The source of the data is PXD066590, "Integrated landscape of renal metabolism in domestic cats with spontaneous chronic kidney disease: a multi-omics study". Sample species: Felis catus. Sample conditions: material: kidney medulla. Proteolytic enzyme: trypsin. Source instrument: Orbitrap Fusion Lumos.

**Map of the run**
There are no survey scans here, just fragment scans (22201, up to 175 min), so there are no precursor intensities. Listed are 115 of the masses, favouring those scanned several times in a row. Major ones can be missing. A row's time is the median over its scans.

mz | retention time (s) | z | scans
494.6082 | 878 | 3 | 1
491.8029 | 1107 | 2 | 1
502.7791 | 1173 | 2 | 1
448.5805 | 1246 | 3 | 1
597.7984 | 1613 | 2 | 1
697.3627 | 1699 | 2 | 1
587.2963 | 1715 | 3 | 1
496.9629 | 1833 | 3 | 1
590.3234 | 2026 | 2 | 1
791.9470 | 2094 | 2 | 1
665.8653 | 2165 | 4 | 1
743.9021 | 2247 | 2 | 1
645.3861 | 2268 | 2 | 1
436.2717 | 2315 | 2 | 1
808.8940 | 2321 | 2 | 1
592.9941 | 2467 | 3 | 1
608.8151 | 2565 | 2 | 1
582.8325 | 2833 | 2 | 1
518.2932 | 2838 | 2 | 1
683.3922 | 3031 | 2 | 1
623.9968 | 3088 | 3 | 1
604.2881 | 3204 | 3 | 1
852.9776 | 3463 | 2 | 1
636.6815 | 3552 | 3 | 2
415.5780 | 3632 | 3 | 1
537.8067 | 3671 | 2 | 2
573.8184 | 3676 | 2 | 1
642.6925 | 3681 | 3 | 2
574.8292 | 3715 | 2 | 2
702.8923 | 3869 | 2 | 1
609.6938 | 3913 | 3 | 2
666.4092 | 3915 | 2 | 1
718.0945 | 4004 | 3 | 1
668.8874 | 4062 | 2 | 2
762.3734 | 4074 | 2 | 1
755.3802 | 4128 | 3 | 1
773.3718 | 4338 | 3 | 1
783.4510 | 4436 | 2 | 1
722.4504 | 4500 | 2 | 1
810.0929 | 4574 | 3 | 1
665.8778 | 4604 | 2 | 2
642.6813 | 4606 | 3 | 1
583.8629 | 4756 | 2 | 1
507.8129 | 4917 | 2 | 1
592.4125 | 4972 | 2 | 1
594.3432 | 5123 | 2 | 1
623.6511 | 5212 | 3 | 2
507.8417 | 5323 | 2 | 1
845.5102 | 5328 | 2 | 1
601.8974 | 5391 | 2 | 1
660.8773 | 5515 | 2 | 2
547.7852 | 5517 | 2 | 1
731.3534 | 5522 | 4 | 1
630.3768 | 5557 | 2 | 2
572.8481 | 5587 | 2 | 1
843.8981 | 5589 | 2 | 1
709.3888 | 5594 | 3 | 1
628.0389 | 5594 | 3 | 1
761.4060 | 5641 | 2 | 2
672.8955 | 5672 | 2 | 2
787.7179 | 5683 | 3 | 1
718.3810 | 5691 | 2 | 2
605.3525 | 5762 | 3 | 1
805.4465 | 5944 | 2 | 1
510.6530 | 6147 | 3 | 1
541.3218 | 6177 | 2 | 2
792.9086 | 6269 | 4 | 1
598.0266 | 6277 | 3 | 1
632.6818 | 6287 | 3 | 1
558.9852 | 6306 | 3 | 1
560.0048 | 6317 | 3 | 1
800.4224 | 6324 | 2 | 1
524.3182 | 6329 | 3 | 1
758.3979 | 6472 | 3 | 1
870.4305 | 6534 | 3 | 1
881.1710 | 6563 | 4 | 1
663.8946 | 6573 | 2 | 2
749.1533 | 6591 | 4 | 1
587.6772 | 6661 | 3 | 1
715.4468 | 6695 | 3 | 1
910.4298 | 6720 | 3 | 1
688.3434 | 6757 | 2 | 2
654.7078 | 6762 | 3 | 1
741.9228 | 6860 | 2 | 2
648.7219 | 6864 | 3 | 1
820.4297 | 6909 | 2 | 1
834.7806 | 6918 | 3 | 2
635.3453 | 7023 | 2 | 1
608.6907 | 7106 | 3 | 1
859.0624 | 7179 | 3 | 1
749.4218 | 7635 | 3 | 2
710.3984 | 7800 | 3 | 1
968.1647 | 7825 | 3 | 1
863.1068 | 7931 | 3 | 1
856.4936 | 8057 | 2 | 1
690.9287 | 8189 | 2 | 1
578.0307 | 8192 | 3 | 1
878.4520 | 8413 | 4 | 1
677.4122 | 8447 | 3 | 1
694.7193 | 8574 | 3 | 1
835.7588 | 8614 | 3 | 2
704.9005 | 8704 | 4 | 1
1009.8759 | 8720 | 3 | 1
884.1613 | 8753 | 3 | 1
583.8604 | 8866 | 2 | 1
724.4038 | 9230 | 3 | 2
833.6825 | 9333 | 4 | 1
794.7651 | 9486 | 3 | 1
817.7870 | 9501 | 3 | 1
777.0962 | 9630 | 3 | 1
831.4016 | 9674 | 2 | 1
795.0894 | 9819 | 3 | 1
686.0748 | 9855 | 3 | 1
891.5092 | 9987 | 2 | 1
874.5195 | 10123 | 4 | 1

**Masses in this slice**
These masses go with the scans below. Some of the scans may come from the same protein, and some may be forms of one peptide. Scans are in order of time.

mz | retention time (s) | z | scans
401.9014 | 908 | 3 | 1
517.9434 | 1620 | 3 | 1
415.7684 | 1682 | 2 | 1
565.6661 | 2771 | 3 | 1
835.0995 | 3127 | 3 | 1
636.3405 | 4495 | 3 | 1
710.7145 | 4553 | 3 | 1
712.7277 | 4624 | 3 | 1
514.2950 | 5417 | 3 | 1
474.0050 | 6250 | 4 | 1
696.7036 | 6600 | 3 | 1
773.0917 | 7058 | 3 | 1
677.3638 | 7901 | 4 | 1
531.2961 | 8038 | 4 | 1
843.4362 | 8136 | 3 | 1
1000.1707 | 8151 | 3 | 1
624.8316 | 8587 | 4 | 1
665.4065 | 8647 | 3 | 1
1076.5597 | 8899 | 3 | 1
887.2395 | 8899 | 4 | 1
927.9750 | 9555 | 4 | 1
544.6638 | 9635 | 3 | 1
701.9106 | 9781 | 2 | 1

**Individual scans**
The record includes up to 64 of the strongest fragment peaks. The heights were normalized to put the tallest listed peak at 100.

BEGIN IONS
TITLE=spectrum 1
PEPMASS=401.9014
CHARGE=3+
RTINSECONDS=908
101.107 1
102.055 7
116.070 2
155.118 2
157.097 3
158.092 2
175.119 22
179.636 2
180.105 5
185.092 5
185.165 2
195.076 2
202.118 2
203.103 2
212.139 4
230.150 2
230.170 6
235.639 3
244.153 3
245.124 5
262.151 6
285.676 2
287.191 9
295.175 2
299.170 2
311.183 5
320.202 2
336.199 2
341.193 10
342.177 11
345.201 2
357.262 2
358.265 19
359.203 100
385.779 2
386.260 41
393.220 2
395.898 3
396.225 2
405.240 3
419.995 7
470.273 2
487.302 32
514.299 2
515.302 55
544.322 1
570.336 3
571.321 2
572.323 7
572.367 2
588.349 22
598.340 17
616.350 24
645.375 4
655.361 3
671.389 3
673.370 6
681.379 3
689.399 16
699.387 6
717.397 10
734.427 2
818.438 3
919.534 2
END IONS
Marked peaks:
mz,ion
175.119,y_1
588.349,y_5
717.397,y_6
359.203,y_6^2
487.302,b_3
616.350,b_4
158.092,y_1-NH3
570.336,y_5-H2O
571.321,y_5-NH3
285.676,y_5-H2O^2
699.387,y_6-H2O
598.340,b_4-H2O
395.898,precursor-H2O^3
396.225,precursor-NH3^3
102.055,E immonium
230.170,whole tag
First choice: [TMT6plex]-AVSEVSINR
Confidence in the match: 70%
Source protein: DLG associated protein 1 (DLGAP1, A0ABI7WBI1), if the peptide is right

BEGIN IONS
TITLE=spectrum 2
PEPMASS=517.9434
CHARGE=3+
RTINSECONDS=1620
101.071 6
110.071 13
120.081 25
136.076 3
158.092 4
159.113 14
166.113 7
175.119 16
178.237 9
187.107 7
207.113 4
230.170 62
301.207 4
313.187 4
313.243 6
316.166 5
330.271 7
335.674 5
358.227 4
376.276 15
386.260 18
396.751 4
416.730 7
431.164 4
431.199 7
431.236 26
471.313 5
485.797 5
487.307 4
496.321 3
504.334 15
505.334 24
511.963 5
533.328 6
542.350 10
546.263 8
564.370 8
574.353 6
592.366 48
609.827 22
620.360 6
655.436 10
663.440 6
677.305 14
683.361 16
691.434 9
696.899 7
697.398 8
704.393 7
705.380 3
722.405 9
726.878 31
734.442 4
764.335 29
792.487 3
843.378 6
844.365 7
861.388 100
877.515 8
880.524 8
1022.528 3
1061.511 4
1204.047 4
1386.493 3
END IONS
Marked peaks:
mz,ion
175.119,y_1
431.236,y_3
546.263,y_4
677.305,y_5
764.335,y_6
861.388,y_7
431.199,y_7^2
609.827,y_8^2
683.361,y_9^2
726.878,y_10^2
187.107,b_2
691.434,b_4
158.092,y_1-NH3
843.378,y_7-H2O
844.365,y_7-NH3
316.166,b_3-H2O
159.113,a_2
663.440,a_4
505.334,int(FK[TMT6plex])
542.350,int(K[TMT6plex]PS)
574.353,int(SFK[TMT6plex]-H2O)
592.366,int(SFK[TMT6plex])
101.071,Q immonium
120.081,F immonium
230.170,whole tag
First choice: VSFK[TMT6plex]PSMDQQR
Confidence in the match: 99%
Source protein: Inter-alpha-trypsin inhibitor heavy chain H3 (ITIH3, A0ABI8ADT4)

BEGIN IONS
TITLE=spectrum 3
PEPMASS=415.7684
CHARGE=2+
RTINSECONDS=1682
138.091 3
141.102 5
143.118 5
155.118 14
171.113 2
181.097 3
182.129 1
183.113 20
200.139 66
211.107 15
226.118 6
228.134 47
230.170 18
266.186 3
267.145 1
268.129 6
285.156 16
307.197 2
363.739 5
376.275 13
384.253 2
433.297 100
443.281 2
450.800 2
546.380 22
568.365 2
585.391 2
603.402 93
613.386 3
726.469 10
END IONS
Marked peaks:
mz,ion
376.275,y_1
433.297,y_2
546.380,y_3
603.402,y_4
171.113,b_2
228.134,b_3
285.156,b_4
585.391,y_4-H2O
267.145,b_4-H2O
143.118,a_2
200.139,a_3
230.170,whole tag
First choice: AVGGLGK[TMT6plex]
Confidence in the match: 95%
Source protein: Dermcidin (DCD, P81605, Homo sapiens), a common contaminant

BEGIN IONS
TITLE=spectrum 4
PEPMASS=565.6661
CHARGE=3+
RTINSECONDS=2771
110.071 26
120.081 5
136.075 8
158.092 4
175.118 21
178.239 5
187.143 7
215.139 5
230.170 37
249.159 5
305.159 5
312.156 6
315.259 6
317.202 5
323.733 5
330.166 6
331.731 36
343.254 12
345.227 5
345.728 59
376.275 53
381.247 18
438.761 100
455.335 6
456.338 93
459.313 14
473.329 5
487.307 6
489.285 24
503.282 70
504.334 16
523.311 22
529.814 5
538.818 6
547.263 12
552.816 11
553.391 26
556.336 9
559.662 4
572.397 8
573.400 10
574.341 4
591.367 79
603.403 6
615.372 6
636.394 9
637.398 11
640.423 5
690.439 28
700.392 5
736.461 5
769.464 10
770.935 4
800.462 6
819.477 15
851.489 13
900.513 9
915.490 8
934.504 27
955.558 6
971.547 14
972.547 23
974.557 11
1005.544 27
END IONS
Marked peaks:
mz,ion
376.275,y_1
504.334,y_2
591.367,y_3
819.477,y_5
934.504,y_6
343.254,b_1
456.338,b_2
553.391,b_3
345.728,b_4^2
381.247,b_5^2
438.761,b_6^2
503.282,b_7^2
552.816,b_8^2
487.307,y_2-NH3
574.341,y_3-NH3
315.259,a_1
559.662,precursor-H2O^3
110.071,H immonium
230.170,whole tag
First choice: [TMT6plex]-LLPHAN[Deamidated]EVSQK[TMT6plex]
Confidence in the match: 99%
Source protein: Apolipoprotein A-IV (APOA4, M3W955)

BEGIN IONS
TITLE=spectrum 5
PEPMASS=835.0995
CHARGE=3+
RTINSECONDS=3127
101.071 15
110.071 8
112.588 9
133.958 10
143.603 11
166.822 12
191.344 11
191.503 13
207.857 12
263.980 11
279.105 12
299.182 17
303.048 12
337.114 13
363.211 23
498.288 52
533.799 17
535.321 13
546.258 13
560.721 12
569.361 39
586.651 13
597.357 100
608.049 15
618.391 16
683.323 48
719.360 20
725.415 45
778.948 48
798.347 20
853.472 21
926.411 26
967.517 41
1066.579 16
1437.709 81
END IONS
Marked peaks:
mz,ion
546.258,y_4
683.323,y_5
798.347,y_6
926.411,y_7
1437.709,y_12
719.360,y_12^2
498.288,b_4
597.357,b_5
725.415,b_6
853.472,b_7
967.517,b_8
1066.579,b_9
569.361,a_5
101.071,Q immonium
110.071,H immonium
First choice: [TMT6plex]-GGPGVQQNVPSTLLQDHENQR
Confidence in the match: 99%
Source protein: WASP actin nucleation promoting factor (WAS, A0ABI7W7Q1)

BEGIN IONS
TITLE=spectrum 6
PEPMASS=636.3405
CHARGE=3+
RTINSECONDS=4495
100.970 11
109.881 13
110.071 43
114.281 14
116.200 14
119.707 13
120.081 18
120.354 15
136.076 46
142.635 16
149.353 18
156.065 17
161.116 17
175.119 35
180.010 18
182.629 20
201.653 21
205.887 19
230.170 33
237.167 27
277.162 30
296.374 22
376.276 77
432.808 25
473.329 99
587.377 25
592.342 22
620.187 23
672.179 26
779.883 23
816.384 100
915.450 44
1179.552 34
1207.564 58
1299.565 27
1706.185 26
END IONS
Marked peaks:
mz,ion
376.276,y_1
473.329,y_2
237.167,y_2^2
587.377,y_3
816.384,b_7
915.450,b_8
1207.564,b_10
136.076,Y immonium
230.170,whole tag
First choice: DRTQSLDVYELNPK[TMT6plex]
Confidence in the match: 90%
Source protein: Acid ceramidase (ASAH1, A0ABI7WUS1)

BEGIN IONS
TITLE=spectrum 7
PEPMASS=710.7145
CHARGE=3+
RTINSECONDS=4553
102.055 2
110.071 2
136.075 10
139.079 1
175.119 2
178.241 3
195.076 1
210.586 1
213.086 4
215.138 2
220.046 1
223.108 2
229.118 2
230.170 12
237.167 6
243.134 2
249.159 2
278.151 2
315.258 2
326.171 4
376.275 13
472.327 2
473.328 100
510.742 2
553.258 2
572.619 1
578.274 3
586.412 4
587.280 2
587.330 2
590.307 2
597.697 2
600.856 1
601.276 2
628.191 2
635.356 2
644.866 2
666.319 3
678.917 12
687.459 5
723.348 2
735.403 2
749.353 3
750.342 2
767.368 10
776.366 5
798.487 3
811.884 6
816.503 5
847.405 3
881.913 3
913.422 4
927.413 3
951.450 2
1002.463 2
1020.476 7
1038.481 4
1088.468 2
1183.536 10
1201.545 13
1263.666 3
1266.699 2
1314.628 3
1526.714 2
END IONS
Marked peaks:
mz,ion
376.275,y_1
473.328,y_2
237.167,y_2^2
586.412,y_3
687.459,y_4
816.503,y_5
229.118,b_2
666.319,b_6
767.368,b_7
951.450,b_9
1038.481,b_10
1201.545,b_11
601.276,b_11^2
1314.628,b_12
798.487,y_5-H2O
749.353,b_7-H2O
750.342,b_7-NH3
1020.476,b_10-H2O
510.742,b_10-H2O^2
1183.536,b_11-H2O
1526.714,b_14-H2O
215.138,int(TL)
243.134,int(IE)
102.055,E immonium
110.071,H immonium
136.075,Y immonium
230.170,whole tag
First choice: LDNVSHTPSSYIETLPK[TMT6plex]
Confidence in the match: 99%
Source protein: Nucleosome assembly protein 1 like 4 (NAP1L4, A0ABI7W9H2)

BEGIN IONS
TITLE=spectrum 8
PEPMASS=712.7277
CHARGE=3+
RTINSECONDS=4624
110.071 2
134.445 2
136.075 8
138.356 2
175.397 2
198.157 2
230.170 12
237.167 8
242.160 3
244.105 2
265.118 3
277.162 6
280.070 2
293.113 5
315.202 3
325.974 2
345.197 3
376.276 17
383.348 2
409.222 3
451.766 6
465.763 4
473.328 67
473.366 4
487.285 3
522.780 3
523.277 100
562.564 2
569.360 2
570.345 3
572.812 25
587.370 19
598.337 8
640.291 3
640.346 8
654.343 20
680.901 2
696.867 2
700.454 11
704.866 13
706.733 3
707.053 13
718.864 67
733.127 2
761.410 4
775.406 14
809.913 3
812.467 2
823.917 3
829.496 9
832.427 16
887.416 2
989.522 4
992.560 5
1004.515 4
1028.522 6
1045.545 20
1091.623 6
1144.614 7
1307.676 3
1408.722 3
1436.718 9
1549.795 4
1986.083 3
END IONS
Compared with scan 6, the neutral mass is about 229.16 Da heavier. Recurring here: that scan's y_1, y_2, y_2^2 and y_3. Moved by the same mass: that scan's b_7 to 1045.545, b_8 to 1144.614, b_10 to 1436.718.
Marked peaks:
mz,ion
376.276,y_1
473.328,y_2
237.167,y_2^2
587.370,y_3
700.454,y_4
829.496,y_5
992.560,y_6
1091.623,y_7
345.197,b_1
409.222,b_5^2
465.763,b_6^2
1045.545,b_7
523.277,b_7^2
1144.614,b_8
572.812,b_8^2
1307.676,b_9
654.343,b_9^2
1436.718,b_10
718.864,b_10^2
1549.795,b_11
775.406,b_11^2
832.427,b_12^2
569.360,y_3-H2O
570.345,y_3-NH3
812.467,y_5-NH3
1028.522,b_7-NH3
823.917,b_12-NH3^2
1408.722,a_10
707.053,precursor-NH3^3
265.118,int(YE-CO)
293.113,int(YE)
136.075,Y immonium
230.170,whole tag
First choice: [TMT6plex]-DRTQSLDVYELNPK[TMT6plex]
Confidence in the match: 99%
Source protein: Acid ceramidase (ASAH1, A0ABI7WUS1)

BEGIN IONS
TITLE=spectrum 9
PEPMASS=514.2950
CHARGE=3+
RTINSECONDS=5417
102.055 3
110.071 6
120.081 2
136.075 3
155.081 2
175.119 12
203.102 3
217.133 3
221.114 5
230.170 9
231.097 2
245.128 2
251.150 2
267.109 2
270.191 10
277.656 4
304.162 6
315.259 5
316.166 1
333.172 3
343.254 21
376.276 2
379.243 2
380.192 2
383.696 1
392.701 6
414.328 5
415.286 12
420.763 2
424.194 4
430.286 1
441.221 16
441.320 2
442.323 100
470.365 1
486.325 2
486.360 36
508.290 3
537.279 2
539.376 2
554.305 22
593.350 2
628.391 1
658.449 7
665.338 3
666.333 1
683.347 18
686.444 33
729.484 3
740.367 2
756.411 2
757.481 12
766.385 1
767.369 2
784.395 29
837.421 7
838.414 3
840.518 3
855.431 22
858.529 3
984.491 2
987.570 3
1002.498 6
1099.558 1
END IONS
Marked peaks:
mz,ion
175.119,y_1
304.162,y_2
441.221,y_3
221.114,y_3^2
554.305,y_4
277.656,y_4^2
683.347,y_5
784.395,y_6
392.701,y_6^2
855.431,y_7
1002.498,y_8
1099.558,y_9
343.254,b_1
442.323,b_2
539.376,b_3
686.444,b_4
757.481,b_5
858.529,b_6
987.570,b_7
424.194,y_3-NH3
537.279,y_4-NH3
665.338,y_5-H2O
333.172,y_5-H2O^2
766.385,y_6-H2O
767.369,y_6-NH3
383.696,y_6-H2O^2
837.421,y_7-H2O
984.491,y_8-H2O
840.518,b_6-H2O
315.259,a_1
414.328,a_2
658.449,a_4
729.484,a_5
508.290,precursor-H2O^3
203.102,int(TE-CO)
217.133,int(PF-CO)
231.097,int(TE)
245.128,int(PF)
251.150,int(LH)
267.109,int(HE)
316.166,int(PFA)
380.192,int(ELH)
102.055,E immonium
110.071,H immonium
120.081,F immonium
230.170,whole tag
First choice: [TMT6plex]-LVPFATELHER
Confidence in the match: 99%
Source protein: Apolipoprotein A-IV (APOA4, M3W955)

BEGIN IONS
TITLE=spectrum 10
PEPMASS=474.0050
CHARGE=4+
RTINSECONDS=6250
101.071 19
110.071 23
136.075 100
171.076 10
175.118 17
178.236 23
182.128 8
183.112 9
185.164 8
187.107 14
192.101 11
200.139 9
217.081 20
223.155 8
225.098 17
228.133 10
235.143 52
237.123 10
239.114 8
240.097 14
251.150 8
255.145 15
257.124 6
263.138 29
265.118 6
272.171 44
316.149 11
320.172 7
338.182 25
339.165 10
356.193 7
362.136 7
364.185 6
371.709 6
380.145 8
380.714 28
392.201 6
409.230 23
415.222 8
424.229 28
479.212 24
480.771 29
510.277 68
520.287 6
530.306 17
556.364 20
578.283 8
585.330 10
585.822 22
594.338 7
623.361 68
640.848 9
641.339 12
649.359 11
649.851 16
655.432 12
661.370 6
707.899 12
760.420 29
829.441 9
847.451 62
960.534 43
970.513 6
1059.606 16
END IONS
Marked peaks:
mz,ion
175.118,y_1
272.171,y_2
409.230,y_3
510.277,y_4
623.361,y_5
760.420,y_6
380.714,y_6^2
847.451,y_7
424.229,y_7^2
960.534,y_8
480.771,y_8^2
1059.606,y_9
530.306,y_9^2
594.338,y_10^2
707.899,y_12^2
263.138,b_2
364.185,b_3
479.212,b_4
578.283,b_5
255.145,y_2-NH3
392.201,y_3-NH3
371.709,y_6-H2O^2
829.441,y_7-H2O
415.222,y_7-H2O^2
585.330,y_10-H2O^2
585.822,y_10-NH3^2
649.359,y_11-H2O^2
649.851,y_11-NH3^2
235.143,a_2
200.139,int(VQ-CO)
217.081,int(TD)
223.155,int(HL-CO)
225.098,int(SH)
228.133,int(VQ)
237.123,int(YT-CO)
239.114,int(TH)
251.150,int(HL)
257.124,int(QQ)
265.118,int(YT)
316.149,int(TDV)
320.172,int(LSH-H2O)
338.182,int(LSH)
356.193,int(VQQ)
362.136,int(YTD-H2O)
380.145,int(YTD)
101.071,Q immonium
110.071,H immonium
136.075,Y immonium
First choice: VYTDVQQVLSHLTHPR
Confidence in the match: 99%
Source protein: Tubulin--tyrosine ligase-like protein 12 SET-like domain-containing protein (TTLL12, A0ABI7ZRJ5)

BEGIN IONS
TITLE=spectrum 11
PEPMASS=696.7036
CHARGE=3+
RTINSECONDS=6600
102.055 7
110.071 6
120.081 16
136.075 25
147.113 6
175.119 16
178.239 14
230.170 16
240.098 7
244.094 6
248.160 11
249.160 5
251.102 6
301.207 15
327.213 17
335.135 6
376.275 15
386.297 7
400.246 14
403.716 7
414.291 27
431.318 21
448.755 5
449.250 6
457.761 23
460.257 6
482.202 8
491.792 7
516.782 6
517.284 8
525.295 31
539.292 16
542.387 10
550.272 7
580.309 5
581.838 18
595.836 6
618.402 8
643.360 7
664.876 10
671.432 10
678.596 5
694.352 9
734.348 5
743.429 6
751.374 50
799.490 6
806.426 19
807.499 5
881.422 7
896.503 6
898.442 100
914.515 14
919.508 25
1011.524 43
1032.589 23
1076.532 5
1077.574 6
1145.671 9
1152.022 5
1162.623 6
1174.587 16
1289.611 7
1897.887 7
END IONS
Marked peaks:
mz,ion
175.119,y_1
580.309,y_4
694.352,y_5
751.374,y_6
898.442,y_7
1011.524,y_8
1174.587,y_9
1289.611,y_10
542.387,b_3
671.432,b_4
799.490,b_5
400.246,b_5^2
914.515,b_6
457.761,b_6^2
1077.574,b_7
539.292,b_7^2
595.836,b_8^2
734.348,y_6-NH3
881.422,y_7-NH3
327.213,b_4-H2O^2
896.503,b_6-H2O
448.755,b_6-H2O^2
449.250,b_6-NH3^2
244.094,int(QD)
335.135,int(GNY)
482.202,int(FGNY)
102.055,E immonium
120.081,F immonium
136.075,Y immonium
230.170,whole tag
First choice: ALK[TMT6plex]EQDYIFGNYIER
Confidence in the match: 99%
Source protein: Inter-alpha-trypsin inhibitor heavy chain H3 (ITIH3, A0ABI8ADT4)

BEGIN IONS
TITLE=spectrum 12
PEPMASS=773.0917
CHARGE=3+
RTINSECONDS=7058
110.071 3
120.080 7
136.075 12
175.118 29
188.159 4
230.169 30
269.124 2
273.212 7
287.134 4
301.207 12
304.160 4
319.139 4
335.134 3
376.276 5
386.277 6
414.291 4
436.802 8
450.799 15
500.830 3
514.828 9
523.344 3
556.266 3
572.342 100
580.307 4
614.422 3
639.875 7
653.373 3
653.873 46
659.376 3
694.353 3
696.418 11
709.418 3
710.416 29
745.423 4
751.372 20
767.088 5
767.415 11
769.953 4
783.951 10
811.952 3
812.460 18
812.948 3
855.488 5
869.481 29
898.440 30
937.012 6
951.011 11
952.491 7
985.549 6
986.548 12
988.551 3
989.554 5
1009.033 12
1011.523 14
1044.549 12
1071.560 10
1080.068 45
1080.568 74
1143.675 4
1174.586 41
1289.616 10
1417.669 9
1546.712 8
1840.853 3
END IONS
Relative to scan 11, the neutral mass is about 229.16 Da heavier. Shared peaks include that scan's y_1, y_4, y_5, y_6, y_7, y_8, y_9 and y_10. Moved by the same mass, divided by the ion's charge: that scan's b_5^2 to 514.828, b_6 to 1143.675, b_6^2 to 572.342, b_7^2 to 653.873, b_8^2 to 710.416.
Marked peaks:
mz,ion
175.118,y_1
304.160,y_2
580.307,y_4
694.353,y_5
751.372,y_6
898.440,y_7
1011.523,y_8
1174.586,y_9
1289.616,y_10
1417.669,y_11
1546.712,y_12
952.491,y_13^2
1009.033,y_14^2
301.207,b_1
414.291,b_2
386.277,b_3^2
450.799,b_4^2
514.828,b_5^2
1143.675,b_6
572.342,b_6^2
653.873,b_7^2
710.416,b_8^2
783.951,b_9^2
812.460,b_10^2
869.481,b_11^2
951.011,b_12^2
287.134,y_2-NH3
273.212,a_1
767.088,precursor-H2O^3
767.415,precursor-NH3^3
319.139,int(FGN)
335.134,int(GNY)
120.080,F immonium
136.075,Y immonium
230.169,whole tag
First choice: [TMT6plex]-ALK[TMT6plex]EQDYIFGNYIER
Confidence in the match: 99%
Source protein: Inter-alpha-trypsin inhibitor heavy chain H3 (ITIH3, A0ABI8ADT4)

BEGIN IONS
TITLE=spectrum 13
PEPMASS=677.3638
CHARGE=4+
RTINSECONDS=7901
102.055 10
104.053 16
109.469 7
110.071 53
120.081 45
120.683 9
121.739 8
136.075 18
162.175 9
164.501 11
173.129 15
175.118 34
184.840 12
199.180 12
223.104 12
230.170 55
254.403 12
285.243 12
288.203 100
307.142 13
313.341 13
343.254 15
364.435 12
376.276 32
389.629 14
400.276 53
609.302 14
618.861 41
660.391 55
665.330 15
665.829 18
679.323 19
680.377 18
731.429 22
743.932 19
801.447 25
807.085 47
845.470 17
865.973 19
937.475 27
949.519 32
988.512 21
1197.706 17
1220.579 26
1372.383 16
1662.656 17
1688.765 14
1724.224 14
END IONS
Marked peaks:
mz,ion
175.118,y_1
288.203,y_2
618.861,y_8^2
743.932,y_10^2
801.447,y_11^2
865.973,y_12^2
988.512,y_15^2
343.254,b_1
400.276,b_2
660.391,b_4
731.429,b_5
845.470,b_7
1220.579,b_10
679.323,b_11^2
807.085,b_18^3
102.055,E immonium
104.053,M immonium
110.071,H immonium
120.081,F immonium
136.075,Y immonium
230.170,whole tag
First choice: [TMT6plex]-LGPYAGGMEDHLSFLEK[TMT6plex]DLR
Confidence in the match: 99%
Source protein: Apolipoprotein A-IV (APOA4, M3W955)

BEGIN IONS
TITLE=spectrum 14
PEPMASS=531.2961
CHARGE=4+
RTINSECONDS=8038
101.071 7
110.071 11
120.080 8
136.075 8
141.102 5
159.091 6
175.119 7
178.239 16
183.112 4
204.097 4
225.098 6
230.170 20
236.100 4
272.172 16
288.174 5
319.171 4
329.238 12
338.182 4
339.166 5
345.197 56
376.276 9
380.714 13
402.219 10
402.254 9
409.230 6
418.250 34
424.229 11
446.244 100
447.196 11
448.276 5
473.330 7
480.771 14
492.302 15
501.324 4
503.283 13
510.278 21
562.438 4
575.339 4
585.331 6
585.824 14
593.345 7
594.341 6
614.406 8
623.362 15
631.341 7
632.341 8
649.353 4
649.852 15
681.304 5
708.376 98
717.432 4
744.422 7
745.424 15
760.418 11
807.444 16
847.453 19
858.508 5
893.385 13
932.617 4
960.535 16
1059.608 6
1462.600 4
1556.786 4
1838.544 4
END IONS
Against scan 10, the neutral mass is about 229.16 Da heavier. Recurring here: scan 10's y_6, y_6^2, y_7, y_7^2, y_8, y_8^2, y_9 and y_10^2. Shifted by that mass: scan 10's b_2 to 492.302, b_3 to 593.345, b_4 to 708.376, b_5 to 807.444.
Marked peaks:
mz,ion
175.119,y_1
272.172,y_2
409.230,y_3
510.278,y_4
623.362,y_5
760.418,y_6
380.714,y_6^2
847.453,y_7
424.229,y_7^2
960.535,y_8
480.771,y_8^2
1059.608,y_9
594.341,y_10^2
329.238,b_1
492.302,b_2
593.345,b_3
708.376,b_4
807.444,b_5
585.331,y_10-H2O^2
585.824,y_10-NH3^2
649.353,y_11-H2O^2
649.852,y_11-NH3^2
575.339,b_3-H2O
225.098,int(SH)
338.182,int(LSH)
101.071,Q immonium
110.071,H immonium
136.075,Y immonium
230.170,whole tag
First choice: [TMT6plex]-VYTDVQQVLSHLTHPR
Confidence in the match: 99%
Source protein: Tubulin--tyrosine ligase-like protein 12 SET-like domain-containing protein (TTLL12, A0ABI7ZRJ5)

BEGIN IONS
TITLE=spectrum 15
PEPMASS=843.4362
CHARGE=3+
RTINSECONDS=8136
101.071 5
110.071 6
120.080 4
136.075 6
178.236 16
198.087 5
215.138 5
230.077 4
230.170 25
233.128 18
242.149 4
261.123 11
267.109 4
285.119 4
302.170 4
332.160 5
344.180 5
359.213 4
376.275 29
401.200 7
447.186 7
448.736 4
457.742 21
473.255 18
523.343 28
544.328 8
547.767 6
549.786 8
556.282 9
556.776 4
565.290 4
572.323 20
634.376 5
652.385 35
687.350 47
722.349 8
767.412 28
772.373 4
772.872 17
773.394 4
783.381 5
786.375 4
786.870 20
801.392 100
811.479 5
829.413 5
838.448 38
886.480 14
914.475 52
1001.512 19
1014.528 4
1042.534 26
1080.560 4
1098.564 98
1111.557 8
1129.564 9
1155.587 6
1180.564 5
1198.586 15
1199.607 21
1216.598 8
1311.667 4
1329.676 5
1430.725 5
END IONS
Marked peaks:
mz,ion
376.275,y_1
523.343,y_2
652.385,y_3
767.412,y_4
838.448,y_5
1001.512,y_6
1098.564,y_7
549.786,y_7^2
1199.607,y_8
359.213,b_1
473.255,b_2
572.323,b_3
687.350,b_4
801.392,b_5
914.475,b_6
1042.534,b_7
1129.564,b_8
1216.598,b_9
1329.676,b_10
1430.725,b_11
634.376,y_3-H2O
1080.560,y_7-H2O
783.381,b_5-H2O
1111.557,b_8-H2O
1198.586,b_9-H2O
1311.667,b_10-H2O
544.328,a_3
773.394,a_5
886.480,a_6
215.138,int(LT)
230.077,int(DN)
233.128,int(PY-CO)
242.149,int(LQ)
261.123,int(PY)
302.170,int(SLT)
332.160,int(PYA)
447.186,int(PYAD)
101.071,Q immonium
120.080,F immonium
136.075,Y immonium
230.170,whole tag
First choice: [TMT6plex]-ENVDNLQSSLTPYADEFK[TMT6plex]
Confidence in the match: 99%
Source protein: Apolipoprotein A-IV (APOA4, M3W955)

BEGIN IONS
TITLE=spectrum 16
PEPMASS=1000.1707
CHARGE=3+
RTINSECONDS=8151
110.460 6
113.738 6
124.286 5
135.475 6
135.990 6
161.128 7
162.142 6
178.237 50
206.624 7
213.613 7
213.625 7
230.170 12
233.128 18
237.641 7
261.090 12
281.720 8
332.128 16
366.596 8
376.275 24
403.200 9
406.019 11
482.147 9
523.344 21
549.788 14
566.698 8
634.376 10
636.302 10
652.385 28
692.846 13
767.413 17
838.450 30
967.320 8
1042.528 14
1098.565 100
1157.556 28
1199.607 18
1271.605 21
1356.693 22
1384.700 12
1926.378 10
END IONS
Relative to scan 15, this peptide measures about 470.20 Da heavier. The peaks in common include scan 15's y_1, y_2, y_3, y_4, y_5, y_7, y_7^2 and y_8. Moved by the same mass: scan 15's b_3 to 1042.528 (b_9 here), b_4 to 1157.556 (b_10 here), b_5 to 1271.605 (b_11 here), b_6 to 1384.700 (b_12 here).
Marked peaks:
mz,ion
376.275,y_1
523.344,y_2
652.385,y_3
767.413,y_4
838.450,y_5
1098.565,y_7
549.788,y_7^2
1199.607,y_8
261.090,b_2
332.128,b_3
1042.528,b_9
1157.556,b_10
1271.605,b_11
636.302,b_11^2
1384.700,b_12
692.846,b_12^2
634.376,y_3-H2O
1356.693,a_12
230.170,whole tag
First choice: MEAVLRENVDNLQSSLTPYADEFK[TMT6plex]
Confidence in the match: 99%
Source protein: Apolipoprotein A-IV (APOA4, M3W955)

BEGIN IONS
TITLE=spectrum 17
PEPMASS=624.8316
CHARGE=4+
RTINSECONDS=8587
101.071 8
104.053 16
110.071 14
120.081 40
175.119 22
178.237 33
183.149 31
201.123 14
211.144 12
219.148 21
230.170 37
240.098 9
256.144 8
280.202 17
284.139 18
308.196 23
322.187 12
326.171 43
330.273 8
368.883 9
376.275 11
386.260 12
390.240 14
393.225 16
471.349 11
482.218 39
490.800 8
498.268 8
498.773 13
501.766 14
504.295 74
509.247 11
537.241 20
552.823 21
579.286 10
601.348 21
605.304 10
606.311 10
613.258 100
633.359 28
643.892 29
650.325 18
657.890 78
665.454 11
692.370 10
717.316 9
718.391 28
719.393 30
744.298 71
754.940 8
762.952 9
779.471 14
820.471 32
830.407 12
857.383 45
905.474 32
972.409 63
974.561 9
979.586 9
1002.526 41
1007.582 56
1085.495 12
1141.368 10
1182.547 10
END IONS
Marked peaks:
mz,ion
175.119,y_1
322.187,y_2
482.218,y_3
613.258,y_4
744.298,y_5
857.383,y_6
972.409,y_7
1085.495,y_8
1182.547,y_9
537.241,b_5
650.325,b_6
1007.582,b_7
504.295,b_7^2
552.823,b_8^2
368.883,b_8^3
601.348,b_9^2
657.890,b_10^2
762.952,b_12^2
820.471,b_13^2
201.123,a_2
509.247,a_5
979.586,a_7
183.149,int(PI-CO)
211.144,int(PI)
308.196,int(PPI)
326.171,int(PLD)
471.349,int(LK[TMT6plex])
633.359,int(PPIPLD)
665.454,int(LK[TMT6plex]PP)
104.053,M immonium
110.071,H immonium
120.081,F immonium
230.170,whole tag
First choice: LDGNHLK[TMT6plex]PPIPLDLMMC[Carbamidomethyl]FR
Confidence in the match: 99%
Source protein: LRRNT domain-containing protein (PRELP, A0ABI7XYS0)

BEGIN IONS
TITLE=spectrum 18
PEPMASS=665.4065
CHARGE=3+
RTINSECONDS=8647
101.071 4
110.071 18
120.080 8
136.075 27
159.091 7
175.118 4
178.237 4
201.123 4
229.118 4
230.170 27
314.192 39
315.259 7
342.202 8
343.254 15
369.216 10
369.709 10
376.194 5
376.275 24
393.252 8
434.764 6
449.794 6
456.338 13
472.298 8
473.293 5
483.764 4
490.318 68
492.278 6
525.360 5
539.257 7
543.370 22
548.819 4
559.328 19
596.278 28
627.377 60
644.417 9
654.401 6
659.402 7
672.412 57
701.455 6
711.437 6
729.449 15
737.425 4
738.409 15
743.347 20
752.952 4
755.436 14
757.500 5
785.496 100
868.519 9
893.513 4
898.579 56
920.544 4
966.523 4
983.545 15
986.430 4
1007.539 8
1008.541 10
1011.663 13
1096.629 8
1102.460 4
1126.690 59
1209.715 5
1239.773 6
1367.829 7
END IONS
Marked peaks:
mz,ion
376.275,y_1
490.318,y_2
627.377,y_3
314.192,y_3^2
755.436,y_4
868.519,y_5
434.764,y_5^2
983.545,y_6
492.278,y_6^2
1096.629,y_7
548.819,y_7^2
1209.715,y_8
343.254,b_1
472.298,b_2
559.328,b_3
672.412,b_4
785.496,b_5
898.579,b_6
1011.663,b_7
1126.690,b_8
1239.773,b_9
1367.829,b_10
752.952,b_11^2
473.293,y_2-NH3
737.425,y_4-H2O
738.409,y_4-NH3
369.709,y_4-NH3^2
966.523,y_6-NH3
483.764,y_6-NH3^2
654.401,b_4-H2O
315.259,a_1
644.417,a_4
757.500,a_5
659.402,precursor-H2O^3
201.123,int(SL)
229.118,int(LD)
342.202,int(LLD)
101.071,Q immonium
110.071,H immonium
230.170,whole tag
First choice: [TMT6plex]-LESLLLLDLQHNK[TMT6plex]
Confidence in the match: 99%
Source protein: LRRNT domain-containing protein (PRELP, A0ABI7XYS0)

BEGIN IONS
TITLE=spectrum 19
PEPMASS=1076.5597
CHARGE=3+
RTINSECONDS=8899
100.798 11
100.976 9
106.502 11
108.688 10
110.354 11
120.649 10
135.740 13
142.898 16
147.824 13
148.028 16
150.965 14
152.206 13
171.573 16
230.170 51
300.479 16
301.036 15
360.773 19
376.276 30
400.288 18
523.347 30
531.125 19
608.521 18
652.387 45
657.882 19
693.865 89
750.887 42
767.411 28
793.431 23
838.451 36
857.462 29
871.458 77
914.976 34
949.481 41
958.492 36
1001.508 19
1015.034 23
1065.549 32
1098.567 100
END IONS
Compared with scan 16, the neutral mass is about 229.17 Da heavier. The peaks in common include scan 16's y_1, y_2, y_3, y_4, y_5 and y_7. Shifted by that mass, divided by the ion's charge: that scan's b_11^2 to 750.887.
Marked peaks:
mz,ion
376.276,y_1
523.347,y_2
652.387,y_3
767.411,y_4
838.451,y_5
1001.508,y_6
1098.567,y_7
693.865,b_10^2
750.887,b_11^2
871.458,b_13^2
914.976,b_14^2
958.492,b_15^2
1015.034,b_16^2
1065.549,b_17^2
949.481,b_15-H2O^2
230.170,whole tag
First choice: [TMT6plex]-MEAVLRENVDNLQSSLTPYADEFK[TMT6plex]
Confidence in the match: 99%
Source protein: Apolipoprotein A-IV (APOA4, M3W955)

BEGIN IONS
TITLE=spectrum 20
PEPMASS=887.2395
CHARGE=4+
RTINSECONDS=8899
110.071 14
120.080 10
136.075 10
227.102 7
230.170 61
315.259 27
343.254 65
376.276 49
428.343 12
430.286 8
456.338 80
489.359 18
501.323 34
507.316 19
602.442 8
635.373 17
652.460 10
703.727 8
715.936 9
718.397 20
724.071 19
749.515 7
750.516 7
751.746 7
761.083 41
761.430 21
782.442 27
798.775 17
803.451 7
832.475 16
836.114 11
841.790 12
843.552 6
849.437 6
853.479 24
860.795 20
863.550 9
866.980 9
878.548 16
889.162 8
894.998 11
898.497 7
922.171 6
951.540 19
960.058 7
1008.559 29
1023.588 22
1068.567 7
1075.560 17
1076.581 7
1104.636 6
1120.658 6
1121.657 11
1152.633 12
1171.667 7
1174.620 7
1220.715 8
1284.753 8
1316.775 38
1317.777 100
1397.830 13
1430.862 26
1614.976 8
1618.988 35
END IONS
Marked peaks:
mz,ion
376.276,y_1
507.316,y_2
635.373,y_3
782.442,y_4
853.479,y_5
1023.588,y_7
1152.633,y_8
430.286,b_2
501.323,b_3
832.475,b_6
1075.560,b_8
1174.620,b_9
894.998,b_12^2
951.540,b_13^2
1008.559,b_14^2
718.397,b_15^3
761.083,b_16^3
798.775,b_17^3
841.790,b_18^3
860.795,b_19^3
898.497,b_20^3
922.171,b_21^3
110.071,H immonium
120.080,F immonium
136.075,Y immonium
230.170,whole tag
First choice: [TMT6plex]-SLAPYAQDVQEK[TMT6plex]LNHQLEGLAFQMK[TMT6plex]
Confidence in the match: 98%
Source protein: Apolipoprotein A-IV (APOA4, M3W955)

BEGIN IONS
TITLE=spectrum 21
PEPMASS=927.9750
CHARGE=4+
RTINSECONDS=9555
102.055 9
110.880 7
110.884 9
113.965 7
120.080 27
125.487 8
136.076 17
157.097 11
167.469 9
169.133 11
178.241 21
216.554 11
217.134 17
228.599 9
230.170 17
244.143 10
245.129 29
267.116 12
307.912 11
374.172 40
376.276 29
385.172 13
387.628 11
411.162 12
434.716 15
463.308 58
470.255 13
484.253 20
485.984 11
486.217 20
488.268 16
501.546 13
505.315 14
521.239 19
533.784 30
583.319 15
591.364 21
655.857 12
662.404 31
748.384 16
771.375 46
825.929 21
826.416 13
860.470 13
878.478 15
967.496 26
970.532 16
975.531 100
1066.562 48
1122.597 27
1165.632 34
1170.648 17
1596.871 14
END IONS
Marked peaks:
mz,ion
376.276,y_1
463.308,y_2
591.364,y_3
662.404,y_4
878.478,y_6
975.531,y_7
488.268,y_7^2
1122.597,y_8
748.384,y_11^2
771.375,b_7
434.716,b_8^2
967.496,b_9
484.253,b_9^2
1066.562,b_10
533.784,b_10^2
1165.632,b_11
583.319,b_11^2
825.929,b_15^2
860.470,y_6-H2O
157.097,int(GV)
217.134,int(PF-CO)
245.129,int(PF)
374.172,int(ELM)
385.172,int(PSEA)
486.217,int(LENE)
521.239,int(PFEF)
102.055,E immonium
120.080,F immonium
136.076,Y immonium
230.170,whole tag
First choice: SAIRDNNPVVVLENELMYGVPFEFPSEAQSK[TMT6plex]
Confidence in the match: 99%
Source protein: Pyruvate dehydrogenase E1 component subunit beta (PDHB, A0ABI7YSZ8)

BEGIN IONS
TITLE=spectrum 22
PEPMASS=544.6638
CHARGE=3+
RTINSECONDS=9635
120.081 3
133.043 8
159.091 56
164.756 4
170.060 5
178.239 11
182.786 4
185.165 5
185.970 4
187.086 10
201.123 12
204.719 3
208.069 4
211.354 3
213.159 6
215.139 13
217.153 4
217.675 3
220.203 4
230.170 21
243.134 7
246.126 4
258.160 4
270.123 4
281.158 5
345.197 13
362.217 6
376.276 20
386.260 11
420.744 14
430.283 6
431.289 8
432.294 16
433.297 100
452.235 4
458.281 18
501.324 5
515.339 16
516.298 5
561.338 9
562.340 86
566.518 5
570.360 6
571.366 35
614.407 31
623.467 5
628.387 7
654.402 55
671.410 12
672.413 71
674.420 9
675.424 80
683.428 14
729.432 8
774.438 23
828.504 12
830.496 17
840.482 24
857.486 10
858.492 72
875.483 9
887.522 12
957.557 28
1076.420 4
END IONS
Marked peaks:
mz,ion
376.276,y_1
433.297,y_2
217.153,y_2^2
562.340,y_3
675.424,y_4
345.197,b_1
458.281,b_2
571.366,b_3
672.413,b_4
858.492,b_5
957.557,b_6
654.402,b_4-H2O
840.482,b_5-H2O
430.283,a_2
830.496,a_5
185.165,int(VL-CO)
213.159,int(VL)
215.139,int(LT)
243.134,int(LE)
159.091,W immonium
230.170,whole tag
First choice: [TMT6plex]-DLLTWVLEGK[TMT6plex]
Confidence in the match: 99%
Source protein: Prostaglandin reductase 1 (PTGR1, A0ABI7WHF4)

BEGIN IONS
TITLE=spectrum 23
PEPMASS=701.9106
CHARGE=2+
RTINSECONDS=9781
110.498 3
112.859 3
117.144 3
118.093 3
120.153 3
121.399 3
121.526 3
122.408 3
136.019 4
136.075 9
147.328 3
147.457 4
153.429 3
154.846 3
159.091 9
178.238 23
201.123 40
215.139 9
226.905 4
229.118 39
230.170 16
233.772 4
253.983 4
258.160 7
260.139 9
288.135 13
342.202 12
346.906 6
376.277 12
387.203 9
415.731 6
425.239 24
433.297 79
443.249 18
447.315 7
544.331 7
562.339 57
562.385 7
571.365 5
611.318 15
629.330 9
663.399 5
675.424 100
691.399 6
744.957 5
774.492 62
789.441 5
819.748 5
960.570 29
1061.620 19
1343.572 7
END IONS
Against scan 22, the neutral mass is about 229.16 Da lighter. Shared peaks include scan 22's y_1, y_2, y_3 and y_4. Moved by the same mass: that scan's b_2 to 229.118, b_3 to 342.202, b_4 to 443.249, b_5 to 629.330.
Marked peaks:
mz,ion
376.277,y_1
433.297,y_2
562.339,y_3
675.424,y_4
774.492,y_5
960.570,y_6
1061.620,y_7
229.118,b_2
342.202,b_3
443.249,b_4
629.330,b_5
544.331,y_3-H2O
425.239,b_4-H2O
611.318,b_5-H2O
201.123,a_2
215.139,int(LT)
260.139,int(TW-CO)
288.135,int(TW)
387.203,int(TWV)
159.091,W immonium
230.170,whole tag
First choice: DLLTWVLEGK[TMT6plex]
Confidence in the match: 99%
Source protein: Prostaglandin reductase 1 (PTGR1, A0ABI7WHF4)

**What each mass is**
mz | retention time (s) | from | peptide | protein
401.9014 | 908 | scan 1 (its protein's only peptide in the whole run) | [TMT6plex]-AVSEVSINR (uncertain) | DLGAP1, if the peptide is right (rests on one peptide)
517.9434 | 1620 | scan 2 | VSFK[TMT6plex]PSMDQQR | ITIH3
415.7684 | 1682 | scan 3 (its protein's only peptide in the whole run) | AVGGLGK[TMT6plex] | DCD of Homo sapiens, a contaminant (rests on one peptide)
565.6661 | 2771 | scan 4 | [TMT6plex]-LLPHAN[Deamidated]EVSQK[TMT6plex] | APOA4
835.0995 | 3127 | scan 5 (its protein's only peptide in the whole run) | [TMT6plex]-GGPGVQQNVPSTLLQDHENQR | WAS (rests on one peptide)
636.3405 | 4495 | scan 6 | DRTQSLDVYELNPK[TMT6plex] | ASAH1
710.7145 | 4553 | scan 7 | LDNVSHTPSSYIETLPK[TMT6plex] | NAP1L4
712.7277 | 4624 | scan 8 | [TMT6plex]-DRTQSLDVYELNPK[TMT6plex] | ASAH1
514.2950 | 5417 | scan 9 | [TMT6plex]-LVPFATELHER | APOA4
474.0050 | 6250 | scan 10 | VYTDVQQVLSHLTHPR | TTLL12
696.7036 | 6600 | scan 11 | ALK[TMT6plex]EQDYIFGNYIER | ITIH3
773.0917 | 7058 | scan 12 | [TMT6plex]-ALK[TMT6plex]EQDYIFGNYIER | ITIH3
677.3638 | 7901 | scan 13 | [TMT6plex]-LGPYAGGMEDHLSFLEK[TMT6plex]DLR | APOA4
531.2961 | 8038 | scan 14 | [TMT6plex]-VYTDVQQVLSHLTHPR | TTLL12
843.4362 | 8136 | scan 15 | [TMT6plex]-ENVDNLQSSLTPYADEFK[TMT6plex] | APOA4
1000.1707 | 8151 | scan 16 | MEAVLRENVDNLQSSLTPYADEFK[TMT6plex] | APOA4
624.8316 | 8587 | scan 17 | LDGNHLK[TMT6plex]PPIPLDLMMC[Carbamidomethyl]FR | PRELP
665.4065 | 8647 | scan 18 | [TMT6plex]-LESLLLLDLQHNK[TMT6plex] | PRELP
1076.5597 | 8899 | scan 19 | [TMT6plex]-MEAVLRENVDNLQSSLTPYADEFK[TMT6plex] | APOA4
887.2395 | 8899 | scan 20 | [TMT6plex]-SLAPYAQDVQEK[TMT6plex]LNHQLEGLAFQMK[TMT6plex] | APOA4
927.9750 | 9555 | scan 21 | SAIRDNNPVVVLENELMYGVPFEFPSEAQSK[TMT6plex] | PDHB
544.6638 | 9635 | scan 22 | [TMT6plex]-DLLTWVLEGK[TMT6plex] | PTGR1
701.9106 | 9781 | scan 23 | DLLTWVLEGK[TMT6plex] | PTGR1

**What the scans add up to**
- Scans 2, 11 and 12: 2 peptides of Inter-alpha-trypsin inhibitor heavy chain H3 (ITIH3, A0ABI8ADT4). These scans cover residues 224-234 and 542-556 of its 883 residues.
- Scans 4, 9, 13, 15, 16, 19 and 20: 6 peptides of Apolipoprotein A-IV (APOA4, M3W955). These scans cover residues 80-90, 113-123, 164-187, 222-246 and 329-348 of its 382 residues.
- Scans 17 and 18: 2 peptides of LRRNT domain-containing protein (PRELP, A0ABI7XYS0). These scans cover residues 191-203 and 354-372 of its 379 residues.